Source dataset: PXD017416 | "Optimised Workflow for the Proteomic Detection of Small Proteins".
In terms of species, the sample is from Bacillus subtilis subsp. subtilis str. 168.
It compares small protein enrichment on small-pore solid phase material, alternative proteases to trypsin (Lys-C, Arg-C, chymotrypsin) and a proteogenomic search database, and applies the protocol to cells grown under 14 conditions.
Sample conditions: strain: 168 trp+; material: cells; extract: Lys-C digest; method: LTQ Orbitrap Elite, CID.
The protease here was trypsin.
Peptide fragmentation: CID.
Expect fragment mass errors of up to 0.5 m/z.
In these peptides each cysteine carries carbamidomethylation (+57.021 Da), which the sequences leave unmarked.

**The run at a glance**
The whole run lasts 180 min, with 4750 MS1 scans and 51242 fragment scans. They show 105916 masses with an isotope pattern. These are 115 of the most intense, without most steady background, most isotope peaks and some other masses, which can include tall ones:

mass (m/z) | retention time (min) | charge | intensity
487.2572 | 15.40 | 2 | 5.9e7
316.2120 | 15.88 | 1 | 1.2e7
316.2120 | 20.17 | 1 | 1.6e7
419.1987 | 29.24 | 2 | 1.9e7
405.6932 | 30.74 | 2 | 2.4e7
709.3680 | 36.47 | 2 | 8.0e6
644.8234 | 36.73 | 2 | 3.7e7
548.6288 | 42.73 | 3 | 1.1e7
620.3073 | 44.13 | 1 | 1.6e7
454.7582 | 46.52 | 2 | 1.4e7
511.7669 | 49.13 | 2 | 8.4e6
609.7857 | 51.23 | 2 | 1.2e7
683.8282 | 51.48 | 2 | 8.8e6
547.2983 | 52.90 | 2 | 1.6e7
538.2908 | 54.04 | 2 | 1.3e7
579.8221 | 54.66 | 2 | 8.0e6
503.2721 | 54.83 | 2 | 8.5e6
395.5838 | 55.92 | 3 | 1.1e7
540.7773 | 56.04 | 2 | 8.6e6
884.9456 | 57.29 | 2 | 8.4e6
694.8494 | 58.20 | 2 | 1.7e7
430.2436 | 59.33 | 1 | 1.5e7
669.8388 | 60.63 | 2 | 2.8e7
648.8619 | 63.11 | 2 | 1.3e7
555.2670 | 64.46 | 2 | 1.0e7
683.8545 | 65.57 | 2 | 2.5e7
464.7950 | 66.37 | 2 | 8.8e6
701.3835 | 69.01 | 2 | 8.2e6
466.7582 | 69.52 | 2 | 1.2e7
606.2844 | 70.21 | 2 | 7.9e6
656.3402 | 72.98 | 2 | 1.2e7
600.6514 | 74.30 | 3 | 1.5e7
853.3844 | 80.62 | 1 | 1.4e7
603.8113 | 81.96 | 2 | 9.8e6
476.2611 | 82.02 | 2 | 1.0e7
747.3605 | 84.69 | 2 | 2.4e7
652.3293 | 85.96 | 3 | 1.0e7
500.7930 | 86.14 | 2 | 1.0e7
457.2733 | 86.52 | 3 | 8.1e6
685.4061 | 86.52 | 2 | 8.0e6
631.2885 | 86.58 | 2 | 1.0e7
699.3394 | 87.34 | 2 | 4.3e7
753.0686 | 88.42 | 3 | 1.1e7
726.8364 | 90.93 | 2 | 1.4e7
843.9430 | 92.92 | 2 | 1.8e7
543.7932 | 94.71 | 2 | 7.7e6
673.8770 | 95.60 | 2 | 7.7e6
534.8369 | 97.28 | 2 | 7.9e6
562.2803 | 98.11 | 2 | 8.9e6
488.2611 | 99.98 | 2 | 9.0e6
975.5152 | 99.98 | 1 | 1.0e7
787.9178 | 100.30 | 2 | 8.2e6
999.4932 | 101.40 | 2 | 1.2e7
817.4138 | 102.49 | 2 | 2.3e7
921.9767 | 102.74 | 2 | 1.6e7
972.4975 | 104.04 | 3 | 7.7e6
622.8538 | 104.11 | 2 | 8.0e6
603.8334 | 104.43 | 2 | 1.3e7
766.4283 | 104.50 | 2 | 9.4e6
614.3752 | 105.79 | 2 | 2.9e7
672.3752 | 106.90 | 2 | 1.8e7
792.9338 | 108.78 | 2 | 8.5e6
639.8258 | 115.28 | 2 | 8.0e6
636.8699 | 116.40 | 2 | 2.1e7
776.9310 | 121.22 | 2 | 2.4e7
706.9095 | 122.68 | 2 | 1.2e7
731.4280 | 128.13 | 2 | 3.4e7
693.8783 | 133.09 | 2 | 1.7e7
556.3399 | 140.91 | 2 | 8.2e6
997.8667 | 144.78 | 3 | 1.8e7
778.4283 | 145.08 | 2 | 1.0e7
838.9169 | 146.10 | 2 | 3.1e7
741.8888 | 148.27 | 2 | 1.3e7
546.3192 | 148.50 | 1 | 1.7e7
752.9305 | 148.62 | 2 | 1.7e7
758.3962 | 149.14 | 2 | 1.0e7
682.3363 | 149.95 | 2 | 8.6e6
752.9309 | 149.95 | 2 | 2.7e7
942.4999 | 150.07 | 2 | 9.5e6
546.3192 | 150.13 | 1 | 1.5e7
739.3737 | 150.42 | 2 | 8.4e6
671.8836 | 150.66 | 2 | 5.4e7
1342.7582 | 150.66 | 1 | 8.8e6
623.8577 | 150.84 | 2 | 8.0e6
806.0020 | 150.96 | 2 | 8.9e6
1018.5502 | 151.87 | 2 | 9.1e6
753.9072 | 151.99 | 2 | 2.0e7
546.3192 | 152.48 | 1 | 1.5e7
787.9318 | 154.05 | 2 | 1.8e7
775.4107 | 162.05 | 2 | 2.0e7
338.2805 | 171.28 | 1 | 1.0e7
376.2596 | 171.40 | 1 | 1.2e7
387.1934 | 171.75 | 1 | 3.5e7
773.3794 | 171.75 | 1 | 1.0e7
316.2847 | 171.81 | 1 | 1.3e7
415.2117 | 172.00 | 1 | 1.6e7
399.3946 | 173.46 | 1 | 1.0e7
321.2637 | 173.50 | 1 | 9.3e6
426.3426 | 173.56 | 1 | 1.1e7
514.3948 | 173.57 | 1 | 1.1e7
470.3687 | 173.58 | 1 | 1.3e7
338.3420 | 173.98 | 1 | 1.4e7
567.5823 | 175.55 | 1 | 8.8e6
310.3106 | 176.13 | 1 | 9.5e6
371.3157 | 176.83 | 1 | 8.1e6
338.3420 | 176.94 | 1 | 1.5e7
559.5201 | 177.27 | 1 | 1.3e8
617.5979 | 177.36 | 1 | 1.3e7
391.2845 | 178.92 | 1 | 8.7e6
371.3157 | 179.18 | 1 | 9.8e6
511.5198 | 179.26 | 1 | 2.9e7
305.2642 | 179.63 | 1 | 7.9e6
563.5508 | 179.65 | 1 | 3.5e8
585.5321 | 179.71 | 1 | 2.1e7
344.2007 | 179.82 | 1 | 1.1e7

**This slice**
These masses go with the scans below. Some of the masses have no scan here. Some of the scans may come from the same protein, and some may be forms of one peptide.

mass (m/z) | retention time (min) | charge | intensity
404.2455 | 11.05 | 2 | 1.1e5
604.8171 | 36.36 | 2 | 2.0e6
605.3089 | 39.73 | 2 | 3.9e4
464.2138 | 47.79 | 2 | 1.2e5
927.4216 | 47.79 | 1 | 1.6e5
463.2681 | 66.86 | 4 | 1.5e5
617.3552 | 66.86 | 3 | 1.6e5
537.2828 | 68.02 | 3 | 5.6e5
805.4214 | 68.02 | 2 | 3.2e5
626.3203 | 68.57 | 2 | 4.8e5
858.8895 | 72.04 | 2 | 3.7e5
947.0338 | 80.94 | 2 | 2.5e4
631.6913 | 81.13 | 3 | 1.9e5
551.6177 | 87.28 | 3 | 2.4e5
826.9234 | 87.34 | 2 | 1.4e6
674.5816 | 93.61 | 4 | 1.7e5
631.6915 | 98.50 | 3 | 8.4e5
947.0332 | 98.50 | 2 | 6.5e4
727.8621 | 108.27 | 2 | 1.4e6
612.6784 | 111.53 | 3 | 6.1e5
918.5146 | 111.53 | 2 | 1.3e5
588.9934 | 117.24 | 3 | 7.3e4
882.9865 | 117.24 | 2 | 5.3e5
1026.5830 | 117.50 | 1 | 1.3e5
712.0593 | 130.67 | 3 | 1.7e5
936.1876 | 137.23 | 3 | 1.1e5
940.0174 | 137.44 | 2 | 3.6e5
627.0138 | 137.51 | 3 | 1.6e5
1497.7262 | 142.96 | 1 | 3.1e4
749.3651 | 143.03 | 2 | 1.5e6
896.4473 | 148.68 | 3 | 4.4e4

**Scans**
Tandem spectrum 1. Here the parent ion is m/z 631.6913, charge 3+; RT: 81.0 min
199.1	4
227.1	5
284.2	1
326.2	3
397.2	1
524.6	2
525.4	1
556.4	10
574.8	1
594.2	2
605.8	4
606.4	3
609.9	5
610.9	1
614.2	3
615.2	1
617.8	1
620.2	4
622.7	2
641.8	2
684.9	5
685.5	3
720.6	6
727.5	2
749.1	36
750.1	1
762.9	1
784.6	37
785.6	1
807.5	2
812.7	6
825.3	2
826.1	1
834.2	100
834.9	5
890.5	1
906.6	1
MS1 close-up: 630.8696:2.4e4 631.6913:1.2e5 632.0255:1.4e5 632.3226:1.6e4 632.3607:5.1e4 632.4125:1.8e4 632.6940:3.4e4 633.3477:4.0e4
Annotated peaks:
mz,ion
605.8,y9++
684.9,y11++
720.6,y12++
749.1,y13++
784.6,y14++
834.2,y15++
556.4,y15+++
227.1,b2+
326.2,b3+
Rank 1: LIVAGASAYPRTIDFK(+43.01)K
Assignment confidence: moderate
Protein: Serine hydroxymethyltransferase (glyA, P39148), if the peptide is right

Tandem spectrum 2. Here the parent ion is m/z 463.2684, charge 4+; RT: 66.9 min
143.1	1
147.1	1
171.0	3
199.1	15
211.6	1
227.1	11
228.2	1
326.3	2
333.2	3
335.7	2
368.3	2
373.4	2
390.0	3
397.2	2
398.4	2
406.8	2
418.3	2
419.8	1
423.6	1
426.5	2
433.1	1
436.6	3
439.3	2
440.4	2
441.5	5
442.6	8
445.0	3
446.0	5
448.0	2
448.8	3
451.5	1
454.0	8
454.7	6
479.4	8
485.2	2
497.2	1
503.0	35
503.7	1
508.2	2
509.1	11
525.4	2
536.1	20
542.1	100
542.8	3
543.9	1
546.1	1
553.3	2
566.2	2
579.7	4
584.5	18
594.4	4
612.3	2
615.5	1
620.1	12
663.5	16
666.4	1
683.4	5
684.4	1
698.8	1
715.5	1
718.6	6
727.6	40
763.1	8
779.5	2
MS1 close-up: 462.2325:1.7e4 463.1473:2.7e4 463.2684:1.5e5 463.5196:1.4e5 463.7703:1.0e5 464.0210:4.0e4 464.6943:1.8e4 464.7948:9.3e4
Annotated peaks:
mz,ion
503.0,y8++
584.5,y9++
620.1,y10++
663.5,y11++
727.6,y13++
763.1,y14++
509.1,y14+++
542.1,y15+++
227.1,b2+
326.3,b3+
397.2,b4+
525.4,b6+
683.4,b8+
536.1,y15-H2O+++
594.4,b7-H2O+
333.2,b8-H2O++
199.1,a2+
454.0,b5+ or y7++
684.4,b8+ isotope
Rank 1: LIVAGASAYPRTIDFKK
Assignment confidence: very strong
Protein: Serine hydroxymethyltransferase (glyA, P39148)

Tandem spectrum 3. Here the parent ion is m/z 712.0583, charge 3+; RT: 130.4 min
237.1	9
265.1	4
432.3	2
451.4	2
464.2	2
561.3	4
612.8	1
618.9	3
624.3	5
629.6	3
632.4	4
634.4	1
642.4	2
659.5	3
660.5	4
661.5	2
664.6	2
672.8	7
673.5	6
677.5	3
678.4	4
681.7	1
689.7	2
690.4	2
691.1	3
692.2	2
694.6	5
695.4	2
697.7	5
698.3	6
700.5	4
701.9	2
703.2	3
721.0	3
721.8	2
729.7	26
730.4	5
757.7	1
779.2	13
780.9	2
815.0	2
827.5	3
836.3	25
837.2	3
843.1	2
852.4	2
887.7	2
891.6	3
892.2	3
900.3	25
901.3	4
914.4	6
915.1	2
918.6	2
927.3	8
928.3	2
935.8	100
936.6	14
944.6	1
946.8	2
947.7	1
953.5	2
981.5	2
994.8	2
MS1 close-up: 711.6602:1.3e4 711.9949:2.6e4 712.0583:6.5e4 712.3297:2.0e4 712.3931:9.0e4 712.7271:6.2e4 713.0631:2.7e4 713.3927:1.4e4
Annotated peaks:
mz,ion
432.3,y4+
561.3,y5+
632.4,y6+
629.6,y11++
672.8,y12++
729.7,y13++
779.2,y14++
836.3,y15++
900.3,y16++
935.8,y17++
265.1,b2+
927.3,y17-NH3++
237.1,a2+
Rank 1: TYAQNVISNAK(+43.01)RLAEALTK
Assignment confidence: moderate
Protein: Serine hydroxymethyltransferase (glyA, P39148), if the peptide is right

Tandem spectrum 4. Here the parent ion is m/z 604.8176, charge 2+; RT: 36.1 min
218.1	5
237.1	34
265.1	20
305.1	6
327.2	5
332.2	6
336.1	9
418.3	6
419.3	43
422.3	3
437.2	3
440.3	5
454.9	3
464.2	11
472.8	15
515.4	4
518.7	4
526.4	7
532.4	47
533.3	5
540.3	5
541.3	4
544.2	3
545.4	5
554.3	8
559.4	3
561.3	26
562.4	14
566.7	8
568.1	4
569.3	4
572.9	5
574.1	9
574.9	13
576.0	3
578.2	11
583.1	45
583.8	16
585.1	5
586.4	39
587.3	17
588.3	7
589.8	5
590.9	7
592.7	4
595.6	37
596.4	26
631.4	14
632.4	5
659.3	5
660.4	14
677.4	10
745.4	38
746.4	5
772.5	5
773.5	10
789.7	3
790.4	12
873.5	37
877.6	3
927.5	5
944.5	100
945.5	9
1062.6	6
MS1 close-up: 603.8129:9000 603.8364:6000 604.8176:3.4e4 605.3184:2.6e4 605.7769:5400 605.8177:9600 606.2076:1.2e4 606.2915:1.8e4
Annotated peaks:
mz,ion
218.1,y2+
332.2,y3+
419.3,y4+
532.4,y5+
631.4,y6+
745.4,y7+
873.5,y8+
437.2,y8++
944.5,y9+
472.8,y9++
554.3,y10++
265.1,b2+
336.1,b3+
464.2,b4+
578.2,b5+
677.4,b6+
790.4,b7+
877.6,b8+
1062.6,b10+
927.5,y9-NH3+
561.3,b5-NH3+
659.3,b6-H2O+
660.4,b6-NH3+
772.5,b7-H2O+
773.5,b7-NH3+
237.1,a2+
595.6,prec-H2O++
533.3,y5+ isotope
632.4,y6+ isotope
746.4,y7+ isotope
945.5,y9+ isotope
Rank 1: TYAQNVISNAK
Assignment confidence: very strong
Protein: Serine hydroxymethyltransferase (glyA, P39148)

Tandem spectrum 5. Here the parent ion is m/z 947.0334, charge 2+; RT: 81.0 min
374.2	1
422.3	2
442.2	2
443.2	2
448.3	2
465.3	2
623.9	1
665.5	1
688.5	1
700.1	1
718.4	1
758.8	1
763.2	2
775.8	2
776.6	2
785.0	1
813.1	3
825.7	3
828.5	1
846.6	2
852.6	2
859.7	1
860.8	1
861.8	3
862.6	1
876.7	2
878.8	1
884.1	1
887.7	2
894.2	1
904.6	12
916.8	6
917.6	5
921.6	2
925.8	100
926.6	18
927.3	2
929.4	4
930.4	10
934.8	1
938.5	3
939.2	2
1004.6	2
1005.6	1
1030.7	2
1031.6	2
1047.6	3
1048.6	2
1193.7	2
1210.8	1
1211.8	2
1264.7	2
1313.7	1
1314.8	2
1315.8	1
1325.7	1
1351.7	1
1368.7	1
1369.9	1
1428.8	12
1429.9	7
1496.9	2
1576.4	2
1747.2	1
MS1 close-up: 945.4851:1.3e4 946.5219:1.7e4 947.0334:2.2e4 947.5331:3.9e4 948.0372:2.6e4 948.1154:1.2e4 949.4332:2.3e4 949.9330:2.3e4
Annotated peaks:
mz,ion
1047.6,y8+
846.6,b9+
1428.8,b14+
448.3,y3-NH3+
776.6,y6-H2O+
1030.7,y8-NH3+
1193.7,y9-NH3+
925.8,b10-H2O+
926.6,b10-H2O+ isotope
1048.6,y8+ isotope
1429.9,b14+ isotope
Rank 1: LIVAGASAYPRTIDFK(+43.01)K
Assignment confidence: very weak
Protein: Serine hydroxymethyltransferase (glyA, P39148), if the peptide is right

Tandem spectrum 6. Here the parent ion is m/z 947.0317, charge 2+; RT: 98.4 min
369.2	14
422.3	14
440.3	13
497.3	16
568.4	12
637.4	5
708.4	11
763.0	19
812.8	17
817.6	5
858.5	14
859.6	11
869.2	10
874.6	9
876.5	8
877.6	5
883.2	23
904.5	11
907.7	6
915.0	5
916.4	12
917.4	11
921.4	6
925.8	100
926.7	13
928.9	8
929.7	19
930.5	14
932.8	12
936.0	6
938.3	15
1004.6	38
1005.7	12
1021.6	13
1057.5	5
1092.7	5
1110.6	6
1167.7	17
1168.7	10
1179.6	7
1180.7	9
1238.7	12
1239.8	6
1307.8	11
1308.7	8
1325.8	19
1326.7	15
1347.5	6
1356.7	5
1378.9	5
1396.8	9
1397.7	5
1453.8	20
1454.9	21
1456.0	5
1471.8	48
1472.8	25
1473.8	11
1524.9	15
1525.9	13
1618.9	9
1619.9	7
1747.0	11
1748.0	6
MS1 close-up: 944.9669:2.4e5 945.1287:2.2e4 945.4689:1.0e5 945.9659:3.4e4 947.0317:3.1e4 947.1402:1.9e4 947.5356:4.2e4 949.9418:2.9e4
Compared with scan 2, this peptide measures about 43.00 Da heavier. Recurring here: that scan's y14++. Moved by the same mass: scan 2's b3+ to 369.2, b4+ to 440.3, b6+ to 568.4.
Annotated peaks:
mz,ion
907.7,y7+
1004.6,y8+
1167.7,y9+
1238.7,y10+
1325.8,y11+
1396.8,y12+
1453.8,y13+
1524.9,y14+
763.0,y14++
812.8,y15++
869.2,y16++
369.2,b3+
440.3,b4+
497.3,b5+
568.4,b6+
1356.7,b13+
1471.8,b14+
1618.9,b15+
1747.0,b16+
1307.8,y11-H2O+
1378.9,y12-H2O+
637.4,b7-H2O+
708.4,b8-H2O+
422.3,y3+ or b4-H2O+
938.3,prec-H2O++
1005.7,y8+ isotope
1168.7,y9+ isotope
1239.8,y10+ isotope
1326.7,y11+ isotope
1397.7,y12+ isotope
1472.8,b14+ isotope
1525.9,y14+ isotope
1619.9,b15+ isotope
1748.0,b16+ isotope
Rank 1: (+43.01)-LIVAGASAYPRTIDFKK
Assignment confidence: strong
Protein: Serine hydroxymethyltransferase (glyA, P39148)

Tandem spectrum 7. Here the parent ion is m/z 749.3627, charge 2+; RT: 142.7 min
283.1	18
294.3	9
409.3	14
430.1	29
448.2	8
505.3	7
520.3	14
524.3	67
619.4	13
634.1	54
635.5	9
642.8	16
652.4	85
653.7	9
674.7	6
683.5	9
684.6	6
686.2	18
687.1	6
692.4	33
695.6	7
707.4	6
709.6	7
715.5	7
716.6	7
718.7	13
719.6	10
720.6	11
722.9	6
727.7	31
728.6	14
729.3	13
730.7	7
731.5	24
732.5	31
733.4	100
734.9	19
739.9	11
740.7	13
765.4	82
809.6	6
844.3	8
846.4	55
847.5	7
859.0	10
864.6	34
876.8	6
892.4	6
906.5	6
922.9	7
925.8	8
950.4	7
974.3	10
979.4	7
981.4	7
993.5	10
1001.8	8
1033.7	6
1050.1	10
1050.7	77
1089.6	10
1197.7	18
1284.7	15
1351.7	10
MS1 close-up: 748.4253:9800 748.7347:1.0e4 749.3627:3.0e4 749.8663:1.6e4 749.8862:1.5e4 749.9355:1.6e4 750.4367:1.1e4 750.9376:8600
Annotated peaks:
mz,ion
294.3,y2+
409.3,y3+
524.3,y4+
652.4,y5+
765.4,y6+
864.6,y7+
993.5,y8+
1050.7,y9+
1197.7,y10+
1284.7,y11+
642.8,y11++
692.4,y12++
448.2,b4+
505.3,b5+
733.4,b7+
846.4,b8+
1089.6,b10+
1351.7,b12+
1033.7,y9-NH3+
634.1,y11-H2O++
683.5,y12-H2O++
283.1,b3-H2O+
430.1,b4-H2O+
715.5,b7-H2O+
740.7,prec-H2O++
Rank 1: (+43.01)-AVSFGEVLQDDFK
Assignment confidence: strong
Protein: Serine hydroxymethyltransferase (glyA, P39148)

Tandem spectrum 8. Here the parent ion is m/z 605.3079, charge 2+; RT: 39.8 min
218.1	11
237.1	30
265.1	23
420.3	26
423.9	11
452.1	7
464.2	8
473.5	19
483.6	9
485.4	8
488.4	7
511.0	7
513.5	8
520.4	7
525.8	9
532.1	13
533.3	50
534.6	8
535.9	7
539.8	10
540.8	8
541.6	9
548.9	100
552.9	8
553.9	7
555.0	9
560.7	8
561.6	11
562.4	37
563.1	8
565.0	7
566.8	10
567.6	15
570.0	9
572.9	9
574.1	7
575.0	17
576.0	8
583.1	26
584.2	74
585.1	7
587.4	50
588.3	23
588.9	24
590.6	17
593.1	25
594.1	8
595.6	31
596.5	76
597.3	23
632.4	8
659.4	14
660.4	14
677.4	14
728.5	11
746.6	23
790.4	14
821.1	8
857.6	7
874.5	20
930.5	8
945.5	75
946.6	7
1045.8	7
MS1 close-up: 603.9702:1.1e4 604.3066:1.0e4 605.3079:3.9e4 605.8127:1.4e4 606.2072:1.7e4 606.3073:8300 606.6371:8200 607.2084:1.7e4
Relative to scan 4, the neutral mass is about 0.98 Da heavier. The peaks in common include scan 4's b2+, b4+, b6+, b7+ and y2+.
Annotated peaks:
mz,ion
218.1,y2+
420.3,y4+
533.3,y5+
632.4,y6+
746.6,y7+
874.5,y8+
945.5,y9+
473.5,y9++
555.0,y10++
265.1,b2+
464.2,b4+
677.4,b6+
790.4,b7+
857.6,y8-NH3+
659.4,b6-H2O+
660.4,b6-NH3+
237.1,a2+
596.5,prec-H2O++
946.6,y9+ isotope
Rank 1: TYAQNVISN(+0.98)AK
Assignment confidence: strong
Protein: Serine hydroxymethyltransferase (glyA, P39148)

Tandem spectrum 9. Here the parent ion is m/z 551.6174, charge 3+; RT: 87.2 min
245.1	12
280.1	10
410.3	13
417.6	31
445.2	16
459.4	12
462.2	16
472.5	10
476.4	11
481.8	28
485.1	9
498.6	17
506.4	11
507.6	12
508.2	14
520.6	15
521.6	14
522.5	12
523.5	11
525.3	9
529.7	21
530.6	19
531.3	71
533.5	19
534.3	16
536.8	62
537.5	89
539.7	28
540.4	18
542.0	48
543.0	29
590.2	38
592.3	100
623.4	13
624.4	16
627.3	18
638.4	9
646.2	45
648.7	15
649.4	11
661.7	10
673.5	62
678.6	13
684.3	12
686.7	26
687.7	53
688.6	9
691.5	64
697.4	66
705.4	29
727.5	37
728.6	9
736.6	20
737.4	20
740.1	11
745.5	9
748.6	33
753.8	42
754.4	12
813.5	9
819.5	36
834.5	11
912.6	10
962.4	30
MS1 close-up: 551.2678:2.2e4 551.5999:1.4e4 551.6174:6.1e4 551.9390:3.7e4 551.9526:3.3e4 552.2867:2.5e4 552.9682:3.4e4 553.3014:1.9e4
Annotated peaks:
mz,ion
445.2,y4+
592.3,y5+
691.5,y6+
819.5,y7+
410.3,y7++
462.2,b4+
590.2,b5+
705.4,b6+
834.5,b7+
417.6,b7++
962.4,b8+
481.8,b8++
531.3,b9++
661.7,b11++
697.4,b12++
753.8,b13++
673.5,y6-H2O+
Rank 1: (+43.01)-HLPAQDEQVFNAIK
Assignment confidence: moderate
Protein: Serine hydroxymethyltransferase (glyA, P39148), if the peptide is right

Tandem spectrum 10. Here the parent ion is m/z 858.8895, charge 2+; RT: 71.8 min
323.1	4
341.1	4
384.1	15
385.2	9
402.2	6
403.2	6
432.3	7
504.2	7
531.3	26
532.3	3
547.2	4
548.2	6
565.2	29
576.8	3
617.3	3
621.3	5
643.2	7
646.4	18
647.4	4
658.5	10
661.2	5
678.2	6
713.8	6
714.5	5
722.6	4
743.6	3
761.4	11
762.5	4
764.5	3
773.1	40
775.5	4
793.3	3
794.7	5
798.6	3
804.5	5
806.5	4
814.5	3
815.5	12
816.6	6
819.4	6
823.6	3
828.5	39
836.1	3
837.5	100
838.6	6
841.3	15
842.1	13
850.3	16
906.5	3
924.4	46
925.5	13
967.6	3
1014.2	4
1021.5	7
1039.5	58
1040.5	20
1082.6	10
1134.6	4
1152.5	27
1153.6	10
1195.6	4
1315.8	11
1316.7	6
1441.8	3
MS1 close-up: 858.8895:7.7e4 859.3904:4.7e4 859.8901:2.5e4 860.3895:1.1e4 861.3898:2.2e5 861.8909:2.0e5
Annotated peaks:
mz,ion
432.3,y3+
531.3,y4+
646.4,y5+
761.4,y6+
924.4,y7+
1039.5,y8+
1152.5,y9+
576.8,y9++
1315.8,y10+
658.5,y10++
773.1,y12++
402.2,b3+
565.2,b4+
678.2,b5+
793.3,b6+
906.5,y7-H2O+
1021.5,y8-H2O+
1134.6,y9-H2O+
384.1,b3-H2O+
547.2,b4-H2O+
548.2,b4-NH3+
661.2,b5-NH3+
532.3,y4+ isotope
647.4,y5+ isotope
762.5,y6+ isotope
925.5,y7+ isotope
1040.5,y8+ isotope
1153.6,y9+ isotope
1316.7,y10+ isotope
Rank 1: (+43.01)-ETQYIDYDDVREK
Assignment confidence: moderate
Protein: Serine hydroxymethyltransferase (glyA, P39148), if the peptide is right

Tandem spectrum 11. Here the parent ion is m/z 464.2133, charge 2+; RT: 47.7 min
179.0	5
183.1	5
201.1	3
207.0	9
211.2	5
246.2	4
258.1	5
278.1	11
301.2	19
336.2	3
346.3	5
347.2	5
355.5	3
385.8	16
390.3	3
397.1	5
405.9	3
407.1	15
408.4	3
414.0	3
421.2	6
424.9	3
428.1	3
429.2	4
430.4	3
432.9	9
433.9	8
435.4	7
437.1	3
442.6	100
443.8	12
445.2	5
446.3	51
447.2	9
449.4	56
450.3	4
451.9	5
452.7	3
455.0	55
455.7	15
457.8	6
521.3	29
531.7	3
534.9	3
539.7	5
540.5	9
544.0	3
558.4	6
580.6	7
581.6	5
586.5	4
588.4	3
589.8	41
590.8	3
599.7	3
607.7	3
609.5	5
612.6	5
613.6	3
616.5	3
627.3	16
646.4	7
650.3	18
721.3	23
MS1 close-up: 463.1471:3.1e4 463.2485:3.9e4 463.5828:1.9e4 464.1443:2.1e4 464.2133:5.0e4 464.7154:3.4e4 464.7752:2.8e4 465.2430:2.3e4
Annotated peaks:
mz,ion
301.2,y3+
521.3,y5+
650.3,y6+
721.3,y7+
207.0,b1+
278.1,b2+
407.1,b3+
627.3,b5+
179.0,a1+
455.0,prec-H2O++
Rank 1: (+43.01)-YAEGYPGK
Assignment confidence: strong
Protein: Serine hydroxymethyltransferase (glyA, P39148)

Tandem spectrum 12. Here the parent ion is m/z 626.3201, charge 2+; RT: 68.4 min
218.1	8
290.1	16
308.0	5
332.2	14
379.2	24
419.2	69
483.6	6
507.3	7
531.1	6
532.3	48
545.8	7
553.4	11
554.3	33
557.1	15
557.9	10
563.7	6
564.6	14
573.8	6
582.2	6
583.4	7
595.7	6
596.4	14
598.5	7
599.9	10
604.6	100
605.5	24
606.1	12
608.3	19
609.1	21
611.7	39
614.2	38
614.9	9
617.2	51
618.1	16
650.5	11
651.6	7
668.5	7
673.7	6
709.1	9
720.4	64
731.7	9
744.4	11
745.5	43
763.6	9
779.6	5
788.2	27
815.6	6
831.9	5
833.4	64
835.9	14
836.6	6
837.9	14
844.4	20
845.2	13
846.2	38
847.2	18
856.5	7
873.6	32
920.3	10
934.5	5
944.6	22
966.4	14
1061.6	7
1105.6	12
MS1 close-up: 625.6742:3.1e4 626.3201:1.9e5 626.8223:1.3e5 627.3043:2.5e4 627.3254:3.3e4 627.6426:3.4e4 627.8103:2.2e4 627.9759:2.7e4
Relative to scan 4, this peptide measures about 43.01 Da heavier. Shared peaks include scan 4's y2+, y3+, y4+, y5+, y7+, y8+, y9+ and y10++. Shifted by that mass: that scan's b2+ to 308.0, b3+ to 379.2, b4+ to 507.3, b6+ to 720.4, b7+ to 833.4.
Annotated peaks:
mz,ion
218.1,y2+
332.2,y3+
419.2,y4+
532.3,y5+
745.5,y7+
873.6,y8+
944.6,y9+
554.3,y10++
308.0,b2+
379.2,b3+
507.3,b4+
720.4,b6+
833.4,b7+
1105.6,b10+
856.5,y8-NH3+
290.1,b2-H2O+
617.2,prec-H2O++
Rank 1: (+43.01)-TYAQNVISNAK
Assignment confidence: strong
Protein: Serine hydroxymethyltransferase (glyA, P39148)

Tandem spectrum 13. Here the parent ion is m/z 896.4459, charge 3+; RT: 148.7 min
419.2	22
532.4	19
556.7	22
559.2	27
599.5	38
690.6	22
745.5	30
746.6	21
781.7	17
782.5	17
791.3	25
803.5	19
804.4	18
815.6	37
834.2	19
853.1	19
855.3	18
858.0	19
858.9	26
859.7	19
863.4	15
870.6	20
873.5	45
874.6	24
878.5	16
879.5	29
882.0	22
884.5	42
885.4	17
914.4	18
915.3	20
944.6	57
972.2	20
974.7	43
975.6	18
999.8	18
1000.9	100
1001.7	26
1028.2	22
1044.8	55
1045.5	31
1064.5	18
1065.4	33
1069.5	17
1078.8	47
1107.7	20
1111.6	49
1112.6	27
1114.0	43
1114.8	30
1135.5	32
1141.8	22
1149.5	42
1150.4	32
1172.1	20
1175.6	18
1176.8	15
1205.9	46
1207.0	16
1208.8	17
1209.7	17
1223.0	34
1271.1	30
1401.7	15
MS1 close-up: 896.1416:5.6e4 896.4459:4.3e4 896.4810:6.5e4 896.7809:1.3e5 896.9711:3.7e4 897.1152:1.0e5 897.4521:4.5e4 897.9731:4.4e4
Relative to scan 12, the neutral mass is about 1435.69 Da heavier. Shared peaks include that scan's y4+, y5+, y7+, y8+ and y9+.
Annotated peaks:
mz,ion
419.2,y4+
532.4,y5+
745.5,y7+
873.5,y8+
944.6,y9+
1107.7,y10+
1208.8,y11+
690.6,y12++
999.8,y17++
1114.0,y19++
803.5,b8+
791.3,b14++
972.2,b17++
1078.8,b19++
1135.5,b20++
1271.1,b23++
874.6,y8+ isotope
Rank 1: AVSFGEVLQDDFK(+43.01)TYAQNVISNAK
Assignment confidence: moderate
Protein: Serine hydroxymethyltransferase (glyA, P39148), if the peptide is right

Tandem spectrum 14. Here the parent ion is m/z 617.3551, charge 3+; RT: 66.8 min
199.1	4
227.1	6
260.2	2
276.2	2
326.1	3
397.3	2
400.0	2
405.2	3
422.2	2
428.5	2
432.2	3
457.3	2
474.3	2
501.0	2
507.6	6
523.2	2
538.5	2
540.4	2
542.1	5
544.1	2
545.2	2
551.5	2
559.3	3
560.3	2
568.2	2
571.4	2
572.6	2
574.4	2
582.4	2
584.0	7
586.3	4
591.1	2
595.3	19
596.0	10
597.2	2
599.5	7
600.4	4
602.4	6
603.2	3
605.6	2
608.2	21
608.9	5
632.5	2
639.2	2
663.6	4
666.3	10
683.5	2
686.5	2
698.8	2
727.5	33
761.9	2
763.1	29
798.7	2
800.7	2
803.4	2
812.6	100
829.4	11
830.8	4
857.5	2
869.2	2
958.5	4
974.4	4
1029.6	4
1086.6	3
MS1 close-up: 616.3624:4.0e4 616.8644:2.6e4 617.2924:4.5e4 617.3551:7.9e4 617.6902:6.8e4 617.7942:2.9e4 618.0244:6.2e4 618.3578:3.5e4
Same neutral mass as scan 2, at another charge and at about the same time. Shared peaks include scan 2's b2+, b8+, y11++, y13++ and y14++.
Annotated peaks:
mz,ion
663.6,y11++
727.5,y13++
763.1,y14++
812.6,y15++
227.1,b2+
683.5,b8+
405.2,y3-NH3+
595.3,b7-NH3+
Rank 1: LIVAGASAYPRTIDFKK
Assignment confidence: very strong
Protein: Serine hydroxymethyltransferase (glyA, P39148)

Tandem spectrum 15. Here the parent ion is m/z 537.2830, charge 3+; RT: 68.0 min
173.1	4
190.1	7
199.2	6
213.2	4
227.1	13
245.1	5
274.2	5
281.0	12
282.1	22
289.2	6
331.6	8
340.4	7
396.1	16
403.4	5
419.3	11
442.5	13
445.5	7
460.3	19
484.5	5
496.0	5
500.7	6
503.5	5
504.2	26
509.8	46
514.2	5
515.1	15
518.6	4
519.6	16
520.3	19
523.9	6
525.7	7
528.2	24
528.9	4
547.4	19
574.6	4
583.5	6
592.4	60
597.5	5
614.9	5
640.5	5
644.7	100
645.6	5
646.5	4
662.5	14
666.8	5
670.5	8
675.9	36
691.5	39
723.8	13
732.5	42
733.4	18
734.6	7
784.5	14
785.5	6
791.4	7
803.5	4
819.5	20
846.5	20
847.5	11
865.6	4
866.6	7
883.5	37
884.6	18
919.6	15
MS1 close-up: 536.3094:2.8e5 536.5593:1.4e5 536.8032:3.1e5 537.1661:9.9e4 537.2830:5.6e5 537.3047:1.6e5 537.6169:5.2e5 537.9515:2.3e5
Annotated peaks:
mz,ion
445.5,y4+
592.4,y5+
691.5,y6+
819.5,y7+
419.3,b4+
547.4,b5+
274.2,b5++
662.5,b6+
791.4,b7+
919.6,b8+
460.3,b8++
509.8,b9++
583.5,b10++
640.5,b11++
675.9,b12++
732.5,b13++
Rank 1: HLPAQDEQVFNAIK
Assignment confidence: very strong
Protein: Serine hydroxymethyltransferase (glyA, P39148)

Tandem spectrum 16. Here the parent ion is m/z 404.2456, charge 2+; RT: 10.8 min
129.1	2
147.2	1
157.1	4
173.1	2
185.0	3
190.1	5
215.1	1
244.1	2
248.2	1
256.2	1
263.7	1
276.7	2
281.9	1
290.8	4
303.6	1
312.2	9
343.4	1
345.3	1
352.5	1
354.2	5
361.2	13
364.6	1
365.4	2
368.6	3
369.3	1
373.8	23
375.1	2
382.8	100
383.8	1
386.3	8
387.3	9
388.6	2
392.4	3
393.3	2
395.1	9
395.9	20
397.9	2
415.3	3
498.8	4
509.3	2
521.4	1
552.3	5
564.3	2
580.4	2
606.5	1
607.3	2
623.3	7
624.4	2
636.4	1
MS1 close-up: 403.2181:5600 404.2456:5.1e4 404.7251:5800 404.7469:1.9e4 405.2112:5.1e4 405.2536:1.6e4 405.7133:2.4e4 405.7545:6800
Annotated peaks:
mz,ion
415.3,y3+
552.3,y4+
276.7,y4++
623.3,y5+
312.2,y5++
185.0,b2+
129.1,y1-H2O+
375.1,b4-H2O+
157.1,a2+
395.1,prec-H2O++
624.4,y5+ isotope
Rank 1: ALAHK(+43.01)PK
Assignment confidence: strong
Protein: Serine hydroxymethyltransferase (glyA, P39148)

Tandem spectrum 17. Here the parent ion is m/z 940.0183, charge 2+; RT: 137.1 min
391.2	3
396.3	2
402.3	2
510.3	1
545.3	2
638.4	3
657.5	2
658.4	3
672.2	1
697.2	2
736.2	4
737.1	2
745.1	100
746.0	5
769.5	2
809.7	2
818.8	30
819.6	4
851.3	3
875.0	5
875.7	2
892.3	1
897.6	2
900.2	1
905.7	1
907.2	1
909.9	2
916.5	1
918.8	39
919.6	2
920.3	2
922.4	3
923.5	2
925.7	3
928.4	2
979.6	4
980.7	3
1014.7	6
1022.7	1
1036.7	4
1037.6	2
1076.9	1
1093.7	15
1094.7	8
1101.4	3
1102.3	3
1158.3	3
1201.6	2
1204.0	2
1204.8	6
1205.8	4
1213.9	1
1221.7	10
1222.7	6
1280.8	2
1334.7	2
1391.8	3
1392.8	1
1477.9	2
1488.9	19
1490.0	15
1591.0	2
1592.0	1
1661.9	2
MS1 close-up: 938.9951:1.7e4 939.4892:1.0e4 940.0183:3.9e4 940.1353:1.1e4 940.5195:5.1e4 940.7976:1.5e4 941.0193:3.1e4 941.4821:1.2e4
Annotated peaks:
mz,ion
402.3,y4+
638.4,y6+
1036.7,y10+
1093.7,y11+
1221.7,y12+
1334.7,y13+
1391.8,y14+
1488.9,y15+
745.1,y15++
818.8,y16++
875.0,y17++
391.2,b3+
545.3,b5+
658.4,b6+
1661.9,b16+
1204.8,y12-NH3+
1037.6,y10+ isotope
1094.7,y11+ isotope
1205.8,y12-NH3+ isotope
1222.7,y12+ isotope
1392.8,y14+ isotope
1490.0,y15+ isotope
Rank 1: (+43.01)-SIFPGIQGGPLMHVIAAK
Assignment confidence: strong
Protein: Serine hydroxymethyltransferase (glyA, P39148)

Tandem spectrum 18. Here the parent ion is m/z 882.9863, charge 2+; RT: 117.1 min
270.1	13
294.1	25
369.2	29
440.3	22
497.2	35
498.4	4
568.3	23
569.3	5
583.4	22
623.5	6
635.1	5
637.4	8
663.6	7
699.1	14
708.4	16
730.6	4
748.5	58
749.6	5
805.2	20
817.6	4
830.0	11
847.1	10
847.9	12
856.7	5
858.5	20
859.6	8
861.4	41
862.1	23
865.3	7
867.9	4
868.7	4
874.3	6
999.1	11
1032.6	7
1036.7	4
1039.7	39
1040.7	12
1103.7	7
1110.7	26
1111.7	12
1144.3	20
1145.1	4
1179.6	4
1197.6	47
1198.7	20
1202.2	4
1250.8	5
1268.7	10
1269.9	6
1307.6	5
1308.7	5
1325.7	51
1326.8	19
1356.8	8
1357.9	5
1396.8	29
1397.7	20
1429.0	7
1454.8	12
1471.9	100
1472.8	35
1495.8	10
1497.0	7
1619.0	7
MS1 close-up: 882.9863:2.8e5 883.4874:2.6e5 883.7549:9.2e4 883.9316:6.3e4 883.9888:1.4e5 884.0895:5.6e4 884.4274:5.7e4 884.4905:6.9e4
Against scan 6, this peptide measures about 128.09 Da lighter. Shared peaks include scan 6's b3+, b4+, b5+, b6+, b13+, b14+ and b15+. Shifted by that mass: scan 6's y9+ to 1039.7 (y8+ here), y10+ to 1110.7 (y9+ here), y11+ to 1197.6 (y10+ here), y12+ to 1268.7 (y11+ here), y13+ to 1325.7 (y12+ here).
Annotated peaks:
mz,ion
294.1,y2+
623.5,y5+
1039.7,y8+
1110.7,y9+
1197.6,y10+
1268.7,y11+
635.1,y11++
1325.7,y12+
663.6,y12++
1396.8,y13+
699.1,y13++
1495.8,y14+
748.5,y14++
805.2,y15++
270.1,b2+
369.2,b3+
440.3,b4+
497.2,b5+
568.3,b6+
1356.8,b13+
1471.9,b14+
1619.0,b15+
858.5,y7-H2O+
1179.6,y10-H2O+
1250.8,y11-H2O+
1307.6,y12-H2O+
1308.7,y12-NH3+
637.4,b7-H2O+
708.4,b8-H2O+
1454.8,b14-NH3+
498.4,b5+ isotope
569.3,b6+ isotope
859.6,y7-H2O+ isotope
1040.7,y8+ isotope
1111.7,y9+ isotope
1198.7,y10+ isotope
1269.9,y11+ isotope
1326.8,y12+ isotope
1357.9,b13+ isotope
1397.7,y13+ isotope
1472.8,b14+ isotope
1497.0,y14+ isotope
Rank 1: (+43.01)-LIVAGASAYPRTIDFK
Assignment confidence: strong
Protein: Serine hydroxymethyltransferase (glyA, P39148)

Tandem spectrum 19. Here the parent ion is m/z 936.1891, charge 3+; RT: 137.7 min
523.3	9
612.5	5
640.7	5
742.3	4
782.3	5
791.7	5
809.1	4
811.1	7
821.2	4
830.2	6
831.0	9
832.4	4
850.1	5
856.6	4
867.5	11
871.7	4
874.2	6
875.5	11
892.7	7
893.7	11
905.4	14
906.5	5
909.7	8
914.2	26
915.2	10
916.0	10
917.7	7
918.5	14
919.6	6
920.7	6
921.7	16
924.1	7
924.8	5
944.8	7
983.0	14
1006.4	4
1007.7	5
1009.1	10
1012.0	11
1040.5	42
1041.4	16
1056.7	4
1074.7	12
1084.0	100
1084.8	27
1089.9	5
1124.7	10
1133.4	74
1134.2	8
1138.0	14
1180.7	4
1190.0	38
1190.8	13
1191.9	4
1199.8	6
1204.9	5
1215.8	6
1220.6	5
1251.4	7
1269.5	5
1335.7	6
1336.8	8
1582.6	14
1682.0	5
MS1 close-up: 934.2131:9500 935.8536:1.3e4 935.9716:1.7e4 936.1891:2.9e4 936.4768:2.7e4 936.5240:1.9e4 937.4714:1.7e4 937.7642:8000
Annotated peaks:
mz,ion
875.5,y16++
983.0,y18++
1012.0,y19++
1040.5,y20++
1084.0,y21++
1133.4,y22++
1190.0,y23++
1251.4,b24++
1074.7,y21-H2O++
523.3,b5-H2O+
Rank 1: EGIQLVSGGTDNHLILVDLRSLGLTGK picked at isotope +1
Assignment confidence: strong
Protein: Serine hydroxymethyltransferase (glyA, P39148)

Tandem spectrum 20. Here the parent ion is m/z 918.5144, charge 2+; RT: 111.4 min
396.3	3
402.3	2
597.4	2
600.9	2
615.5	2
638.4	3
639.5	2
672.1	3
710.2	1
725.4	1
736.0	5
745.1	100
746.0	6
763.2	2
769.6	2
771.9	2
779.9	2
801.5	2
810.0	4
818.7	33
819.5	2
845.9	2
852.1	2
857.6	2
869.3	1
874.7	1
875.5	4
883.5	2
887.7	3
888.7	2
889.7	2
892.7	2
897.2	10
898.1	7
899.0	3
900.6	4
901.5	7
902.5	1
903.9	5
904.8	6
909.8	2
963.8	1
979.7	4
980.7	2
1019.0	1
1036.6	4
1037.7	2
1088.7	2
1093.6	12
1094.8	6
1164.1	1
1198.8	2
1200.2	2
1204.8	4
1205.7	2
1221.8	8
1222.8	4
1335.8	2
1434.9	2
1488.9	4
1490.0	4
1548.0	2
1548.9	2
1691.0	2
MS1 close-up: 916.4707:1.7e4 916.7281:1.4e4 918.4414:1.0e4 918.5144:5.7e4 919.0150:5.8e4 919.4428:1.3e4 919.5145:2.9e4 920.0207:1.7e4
Relative to scan 17, the neutral mass is about 43.01 Da lighter. Shared peaks include scan 17's y4+, y6+, y10+, y11+, y12+, y15+, y15++ and y16++. Shifted by that mass: scan 17's b6+ to 615.5.
Annotated peaks:
mz,ion
402.3,y4+
638.4,y6+
979.7,y9+
1036.6,y10+
1093.6,y11+
1221.8,y12+
1488.9,y15+
745.1,y15++
818.7,y16++
615.5,b6+
1335.8,b13+
1204.8,y12-NH3+
597.4,b6-H2O+
980.7,y9+ isotope
1037.7,y10+ isotope
1094.8,y11+ isotope
1205.7,y12-NH3+ isotope
1222.8,y12+ isotope
1490.0,y15+ isotope
Rank 1: SIFPGIQGGPLMHVIAAK
Assignment confidence: very strong
Protein: Serine hydroxymethyltransferase (glyA, P39148)

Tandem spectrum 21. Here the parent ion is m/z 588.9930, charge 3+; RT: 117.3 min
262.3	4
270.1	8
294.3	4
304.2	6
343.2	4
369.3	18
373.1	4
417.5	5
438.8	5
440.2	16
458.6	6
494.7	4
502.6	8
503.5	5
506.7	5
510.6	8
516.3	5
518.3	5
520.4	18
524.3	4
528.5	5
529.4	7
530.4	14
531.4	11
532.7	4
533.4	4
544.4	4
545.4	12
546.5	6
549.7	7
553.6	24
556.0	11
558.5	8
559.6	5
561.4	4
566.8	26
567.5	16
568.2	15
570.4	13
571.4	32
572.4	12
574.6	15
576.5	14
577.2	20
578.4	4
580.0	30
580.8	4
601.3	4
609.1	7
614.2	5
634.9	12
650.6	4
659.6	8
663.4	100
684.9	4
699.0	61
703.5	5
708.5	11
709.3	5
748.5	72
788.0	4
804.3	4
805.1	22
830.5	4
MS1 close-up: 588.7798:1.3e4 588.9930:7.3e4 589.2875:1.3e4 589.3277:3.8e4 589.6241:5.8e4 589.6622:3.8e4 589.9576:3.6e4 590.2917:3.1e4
The same neutral mass as scan 18, in a different charge state and at about the same time. Shared peaks include that scan's b3+, b4+, y2+, y11++, y12++, y13++, y14++ and y15++.
Annotated peaks:
mz,ion
294.3,y2+
520.4,y8++
556.0,y9++
634.9,y11++
663.4,y12++
699.0,y13++
748.5,y14++
805.1,y15++
270.1,b2+
369.3,b3+
440.2,b4+
708.5,b8-H2O+
709.3,b8-H2O+ isotope
Rank 1: (+43.01)-LIVAGASAYPRTIDFK
Assignment confidence: strong
Protein: Serine hydroxymethyltransferase (glyA, P39148)

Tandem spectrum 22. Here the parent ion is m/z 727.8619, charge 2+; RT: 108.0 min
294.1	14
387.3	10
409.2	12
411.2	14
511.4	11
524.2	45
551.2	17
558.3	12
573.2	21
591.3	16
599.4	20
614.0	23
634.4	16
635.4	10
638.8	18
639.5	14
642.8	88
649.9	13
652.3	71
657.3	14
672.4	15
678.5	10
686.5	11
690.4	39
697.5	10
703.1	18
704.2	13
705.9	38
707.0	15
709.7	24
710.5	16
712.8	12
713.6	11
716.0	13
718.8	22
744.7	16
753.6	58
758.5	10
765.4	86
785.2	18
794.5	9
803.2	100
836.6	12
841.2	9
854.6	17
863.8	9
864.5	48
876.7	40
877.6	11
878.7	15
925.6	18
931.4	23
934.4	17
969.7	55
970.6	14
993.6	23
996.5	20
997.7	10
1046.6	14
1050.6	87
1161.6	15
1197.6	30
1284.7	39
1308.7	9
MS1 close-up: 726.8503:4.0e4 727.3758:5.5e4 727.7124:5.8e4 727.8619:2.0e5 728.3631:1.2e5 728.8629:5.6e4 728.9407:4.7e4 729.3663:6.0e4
Compared with scan 7, the neutral mass is about 43.00 Da lighter. Shared peaks include scan 7's y5+, y6+, y7+, y8+, y9+, y10+, y11+ and y11++. Shifted by that mass: scan 7's b7+ to 690.4, b10+ to 1046.6, b12+ to 1308.7.
Annotated peaks:
mz,ion
294.1,y2+
409.2,y3+
524.2,y4+
652.3,y5+
765.4,y6+
864.5,y7+
993.6,y8+
1050.6,y9+
1197.6,y10+
599.4,y10++
1284.7,y11+
642.8,y11++
591.3,b6+
690.4,b7+
931.4,b9+
1046.6,b10+
1161.6,b11+
1308.7,b12+
387.3,b4-H2O+
573.2,b6-H2O+
672.4,b7-H2O+
718.8,prec-H2O++
Rank 1: AVSFGEVLQDDFK
Assignment confidence: very strong
Protein: Serine hydroxymethyltransferase (glyA, P39148)

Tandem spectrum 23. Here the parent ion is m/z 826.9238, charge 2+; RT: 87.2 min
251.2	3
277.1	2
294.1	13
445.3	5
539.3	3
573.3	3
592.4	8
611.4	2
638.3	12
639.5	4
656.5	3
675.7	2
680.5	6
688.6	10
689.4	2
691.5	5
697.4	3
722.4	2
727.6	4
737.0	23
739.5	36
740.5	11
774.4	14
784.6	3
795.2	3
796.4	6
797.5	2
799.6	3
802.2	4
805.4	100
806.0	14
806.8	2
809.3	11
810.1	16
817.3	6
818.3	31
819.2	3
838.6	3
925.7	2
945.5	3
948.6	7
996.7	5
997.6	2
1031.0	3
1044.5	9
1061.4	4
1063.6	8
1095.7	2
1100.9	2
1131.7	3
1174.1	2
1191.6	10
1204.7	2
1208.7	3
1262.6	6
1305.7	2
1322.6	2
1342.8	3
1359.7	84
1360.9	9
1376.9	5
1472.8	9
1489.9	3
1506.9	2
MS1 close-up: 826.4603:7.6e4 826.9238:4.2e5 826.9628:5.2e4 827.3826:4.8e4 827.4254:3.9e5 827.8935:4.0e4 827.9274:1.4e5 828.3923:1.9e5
Relative to scan 15, the neutral mass is about 43.01 Da heavier. The peaks in common include scan 15's y4+, y5+ and y6+. Shifted by that mass, divided by the ion's charge: that scan's b12++ to 697.4.
Annotated peaks:
mz,ion
445.3,y4+
592.4,y5+
691.5,y6+
948.6,y8+
1063.6,y9+
1191.6,y10+
1262.6,y11+
1359.7,y12+
680.5,y12++
1472.8,y13+
737.0,y13++
294.1,b2+
1208.7,b10+
1322.6,b11+
697.4,b12++
1342.8,y12-NH3+
277.1,b2-NH3+
573.3,b5-NH3+
817.3,b7-NH3+
945.5,b8-NH3+
1044.5,b9-NH3+
1305.7,b11-NH3+
688.6,b12-H2O++
818.3,prec-H2O++
1360.9,y12+ isotope
Rank 1: (+43.01)-HLPAQDEQVFNAIK
Assignment confidence: strong
Protein: Serine hydroxymethyltransferase (glyA, P39148)

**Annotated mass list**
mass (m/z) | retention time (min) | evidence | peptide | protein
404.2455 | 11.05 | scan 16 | ALAHK(+43.01)PK | glyA
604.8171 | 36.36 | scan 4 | TYAQNVISNAK | glyA
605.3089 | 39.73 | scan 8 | TYAQNVISN(+0.98)AK | glyA
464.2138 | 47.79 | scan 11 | (+43.01)-YAEGYPGK | glyA
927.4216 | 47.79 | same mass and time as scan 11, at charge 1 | (+43.01)-YAEGYPGK | glyA
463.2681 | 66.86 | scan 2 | LIVAGASAYPRTIDFKK | glyA
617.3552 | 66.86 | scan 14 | LIVAGASAYPRTIDFKK | glyA
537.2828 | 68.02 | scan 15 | HLPAQDEQVFNAIK | glyA
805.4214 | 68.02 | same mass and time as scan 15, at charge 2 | HLPAQDEQVFNAIK | glyA
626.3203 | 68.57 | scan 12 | (+43.01)-TYAQNVISNAK | glyA
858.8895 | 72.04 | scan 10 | (+43.01)-ETQYIDYDDVREK (uncertain) | glyA, if the peptide is right
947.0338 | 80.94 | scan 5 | LIVAGASAYPRTIDFK(+43.01)K (only a guess) | glyA, if the peptide is right
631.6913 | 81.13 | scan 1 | LIVAGASAYPRTIDFK(+43.01)K (uncertain) | glyA, if the peptide is right
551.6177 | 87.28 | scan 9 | (+43.01)-HLPAQDEQVFNAIK (uncertain) | glyA, if the peptide is right
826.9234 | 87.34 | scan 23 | (+43.01)-HLPAQDEQVFNAIK | glyA
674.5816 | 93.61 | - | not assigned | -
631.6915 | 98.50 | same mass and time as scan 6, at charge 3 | (+43.01)-LIVAGASAYPRTIDFKK | glyA
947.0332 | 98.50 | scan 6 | (+43.01)-LIVAGASAYPRTIDFKK | glyA
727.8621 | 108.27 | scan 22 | AVSFGEVLQDDFK | glyA
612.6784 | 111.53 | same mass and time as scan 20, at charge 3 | SIFPGIQGGPLMHVIAAK | glyA
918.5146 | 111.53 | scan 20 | SIFPGIQGGPLMHVIAAK | glyA
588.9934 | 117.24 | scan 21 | (+43.01)-LIVAGASAYPRTIDFK | glyA
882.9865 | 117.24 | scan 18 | (+43.01)-LIVAGASAYPRTIDFK | glyA
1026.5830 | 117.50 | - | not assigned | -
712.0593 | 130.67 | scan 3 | TYAQNVISNAK(+43.01)RLAEALTK (uncertain) | glyA, if the peptide is right
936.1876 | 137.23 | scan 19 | EGIQLVSGGTDNHLILVDLRSLGLTGK picked at isotope +1 | glyA
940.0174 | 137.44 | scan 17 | (+43.01)-SIFPGIQGGPLMHVIAAK | glyA
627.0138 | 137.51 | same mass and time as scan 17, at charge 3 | (+43.01)-SIFPGIQGGPLMHVIAAK | glyA
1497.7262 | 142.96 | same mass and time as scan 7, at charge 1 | (+43.01)-AVSFGEVLQDDFK | glyA
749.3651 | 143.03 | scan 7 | (+43.01)-AVSFGEVLQDDFK | glyA
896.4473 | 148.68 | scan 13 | AVSFGEVLQDDFK(+43.01)TYAQNVISNAK (uncertain) | glyA, if the peptide is right

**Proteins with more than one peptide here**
- Scans 2, 4, 6, 7, 8, 11, 12, 14, 15, 16, 17, 18, 19, 20, 21, 22 and 23: 9 peptides of Serine hydroxymethyltransferase (glyA, P39148). These scans cover residues 3-16, 51-58, 159-182, 249-290 and 299-325 of its 415 residues. Scans 1, 3, 5, 9, 10 and 13 may belong here too.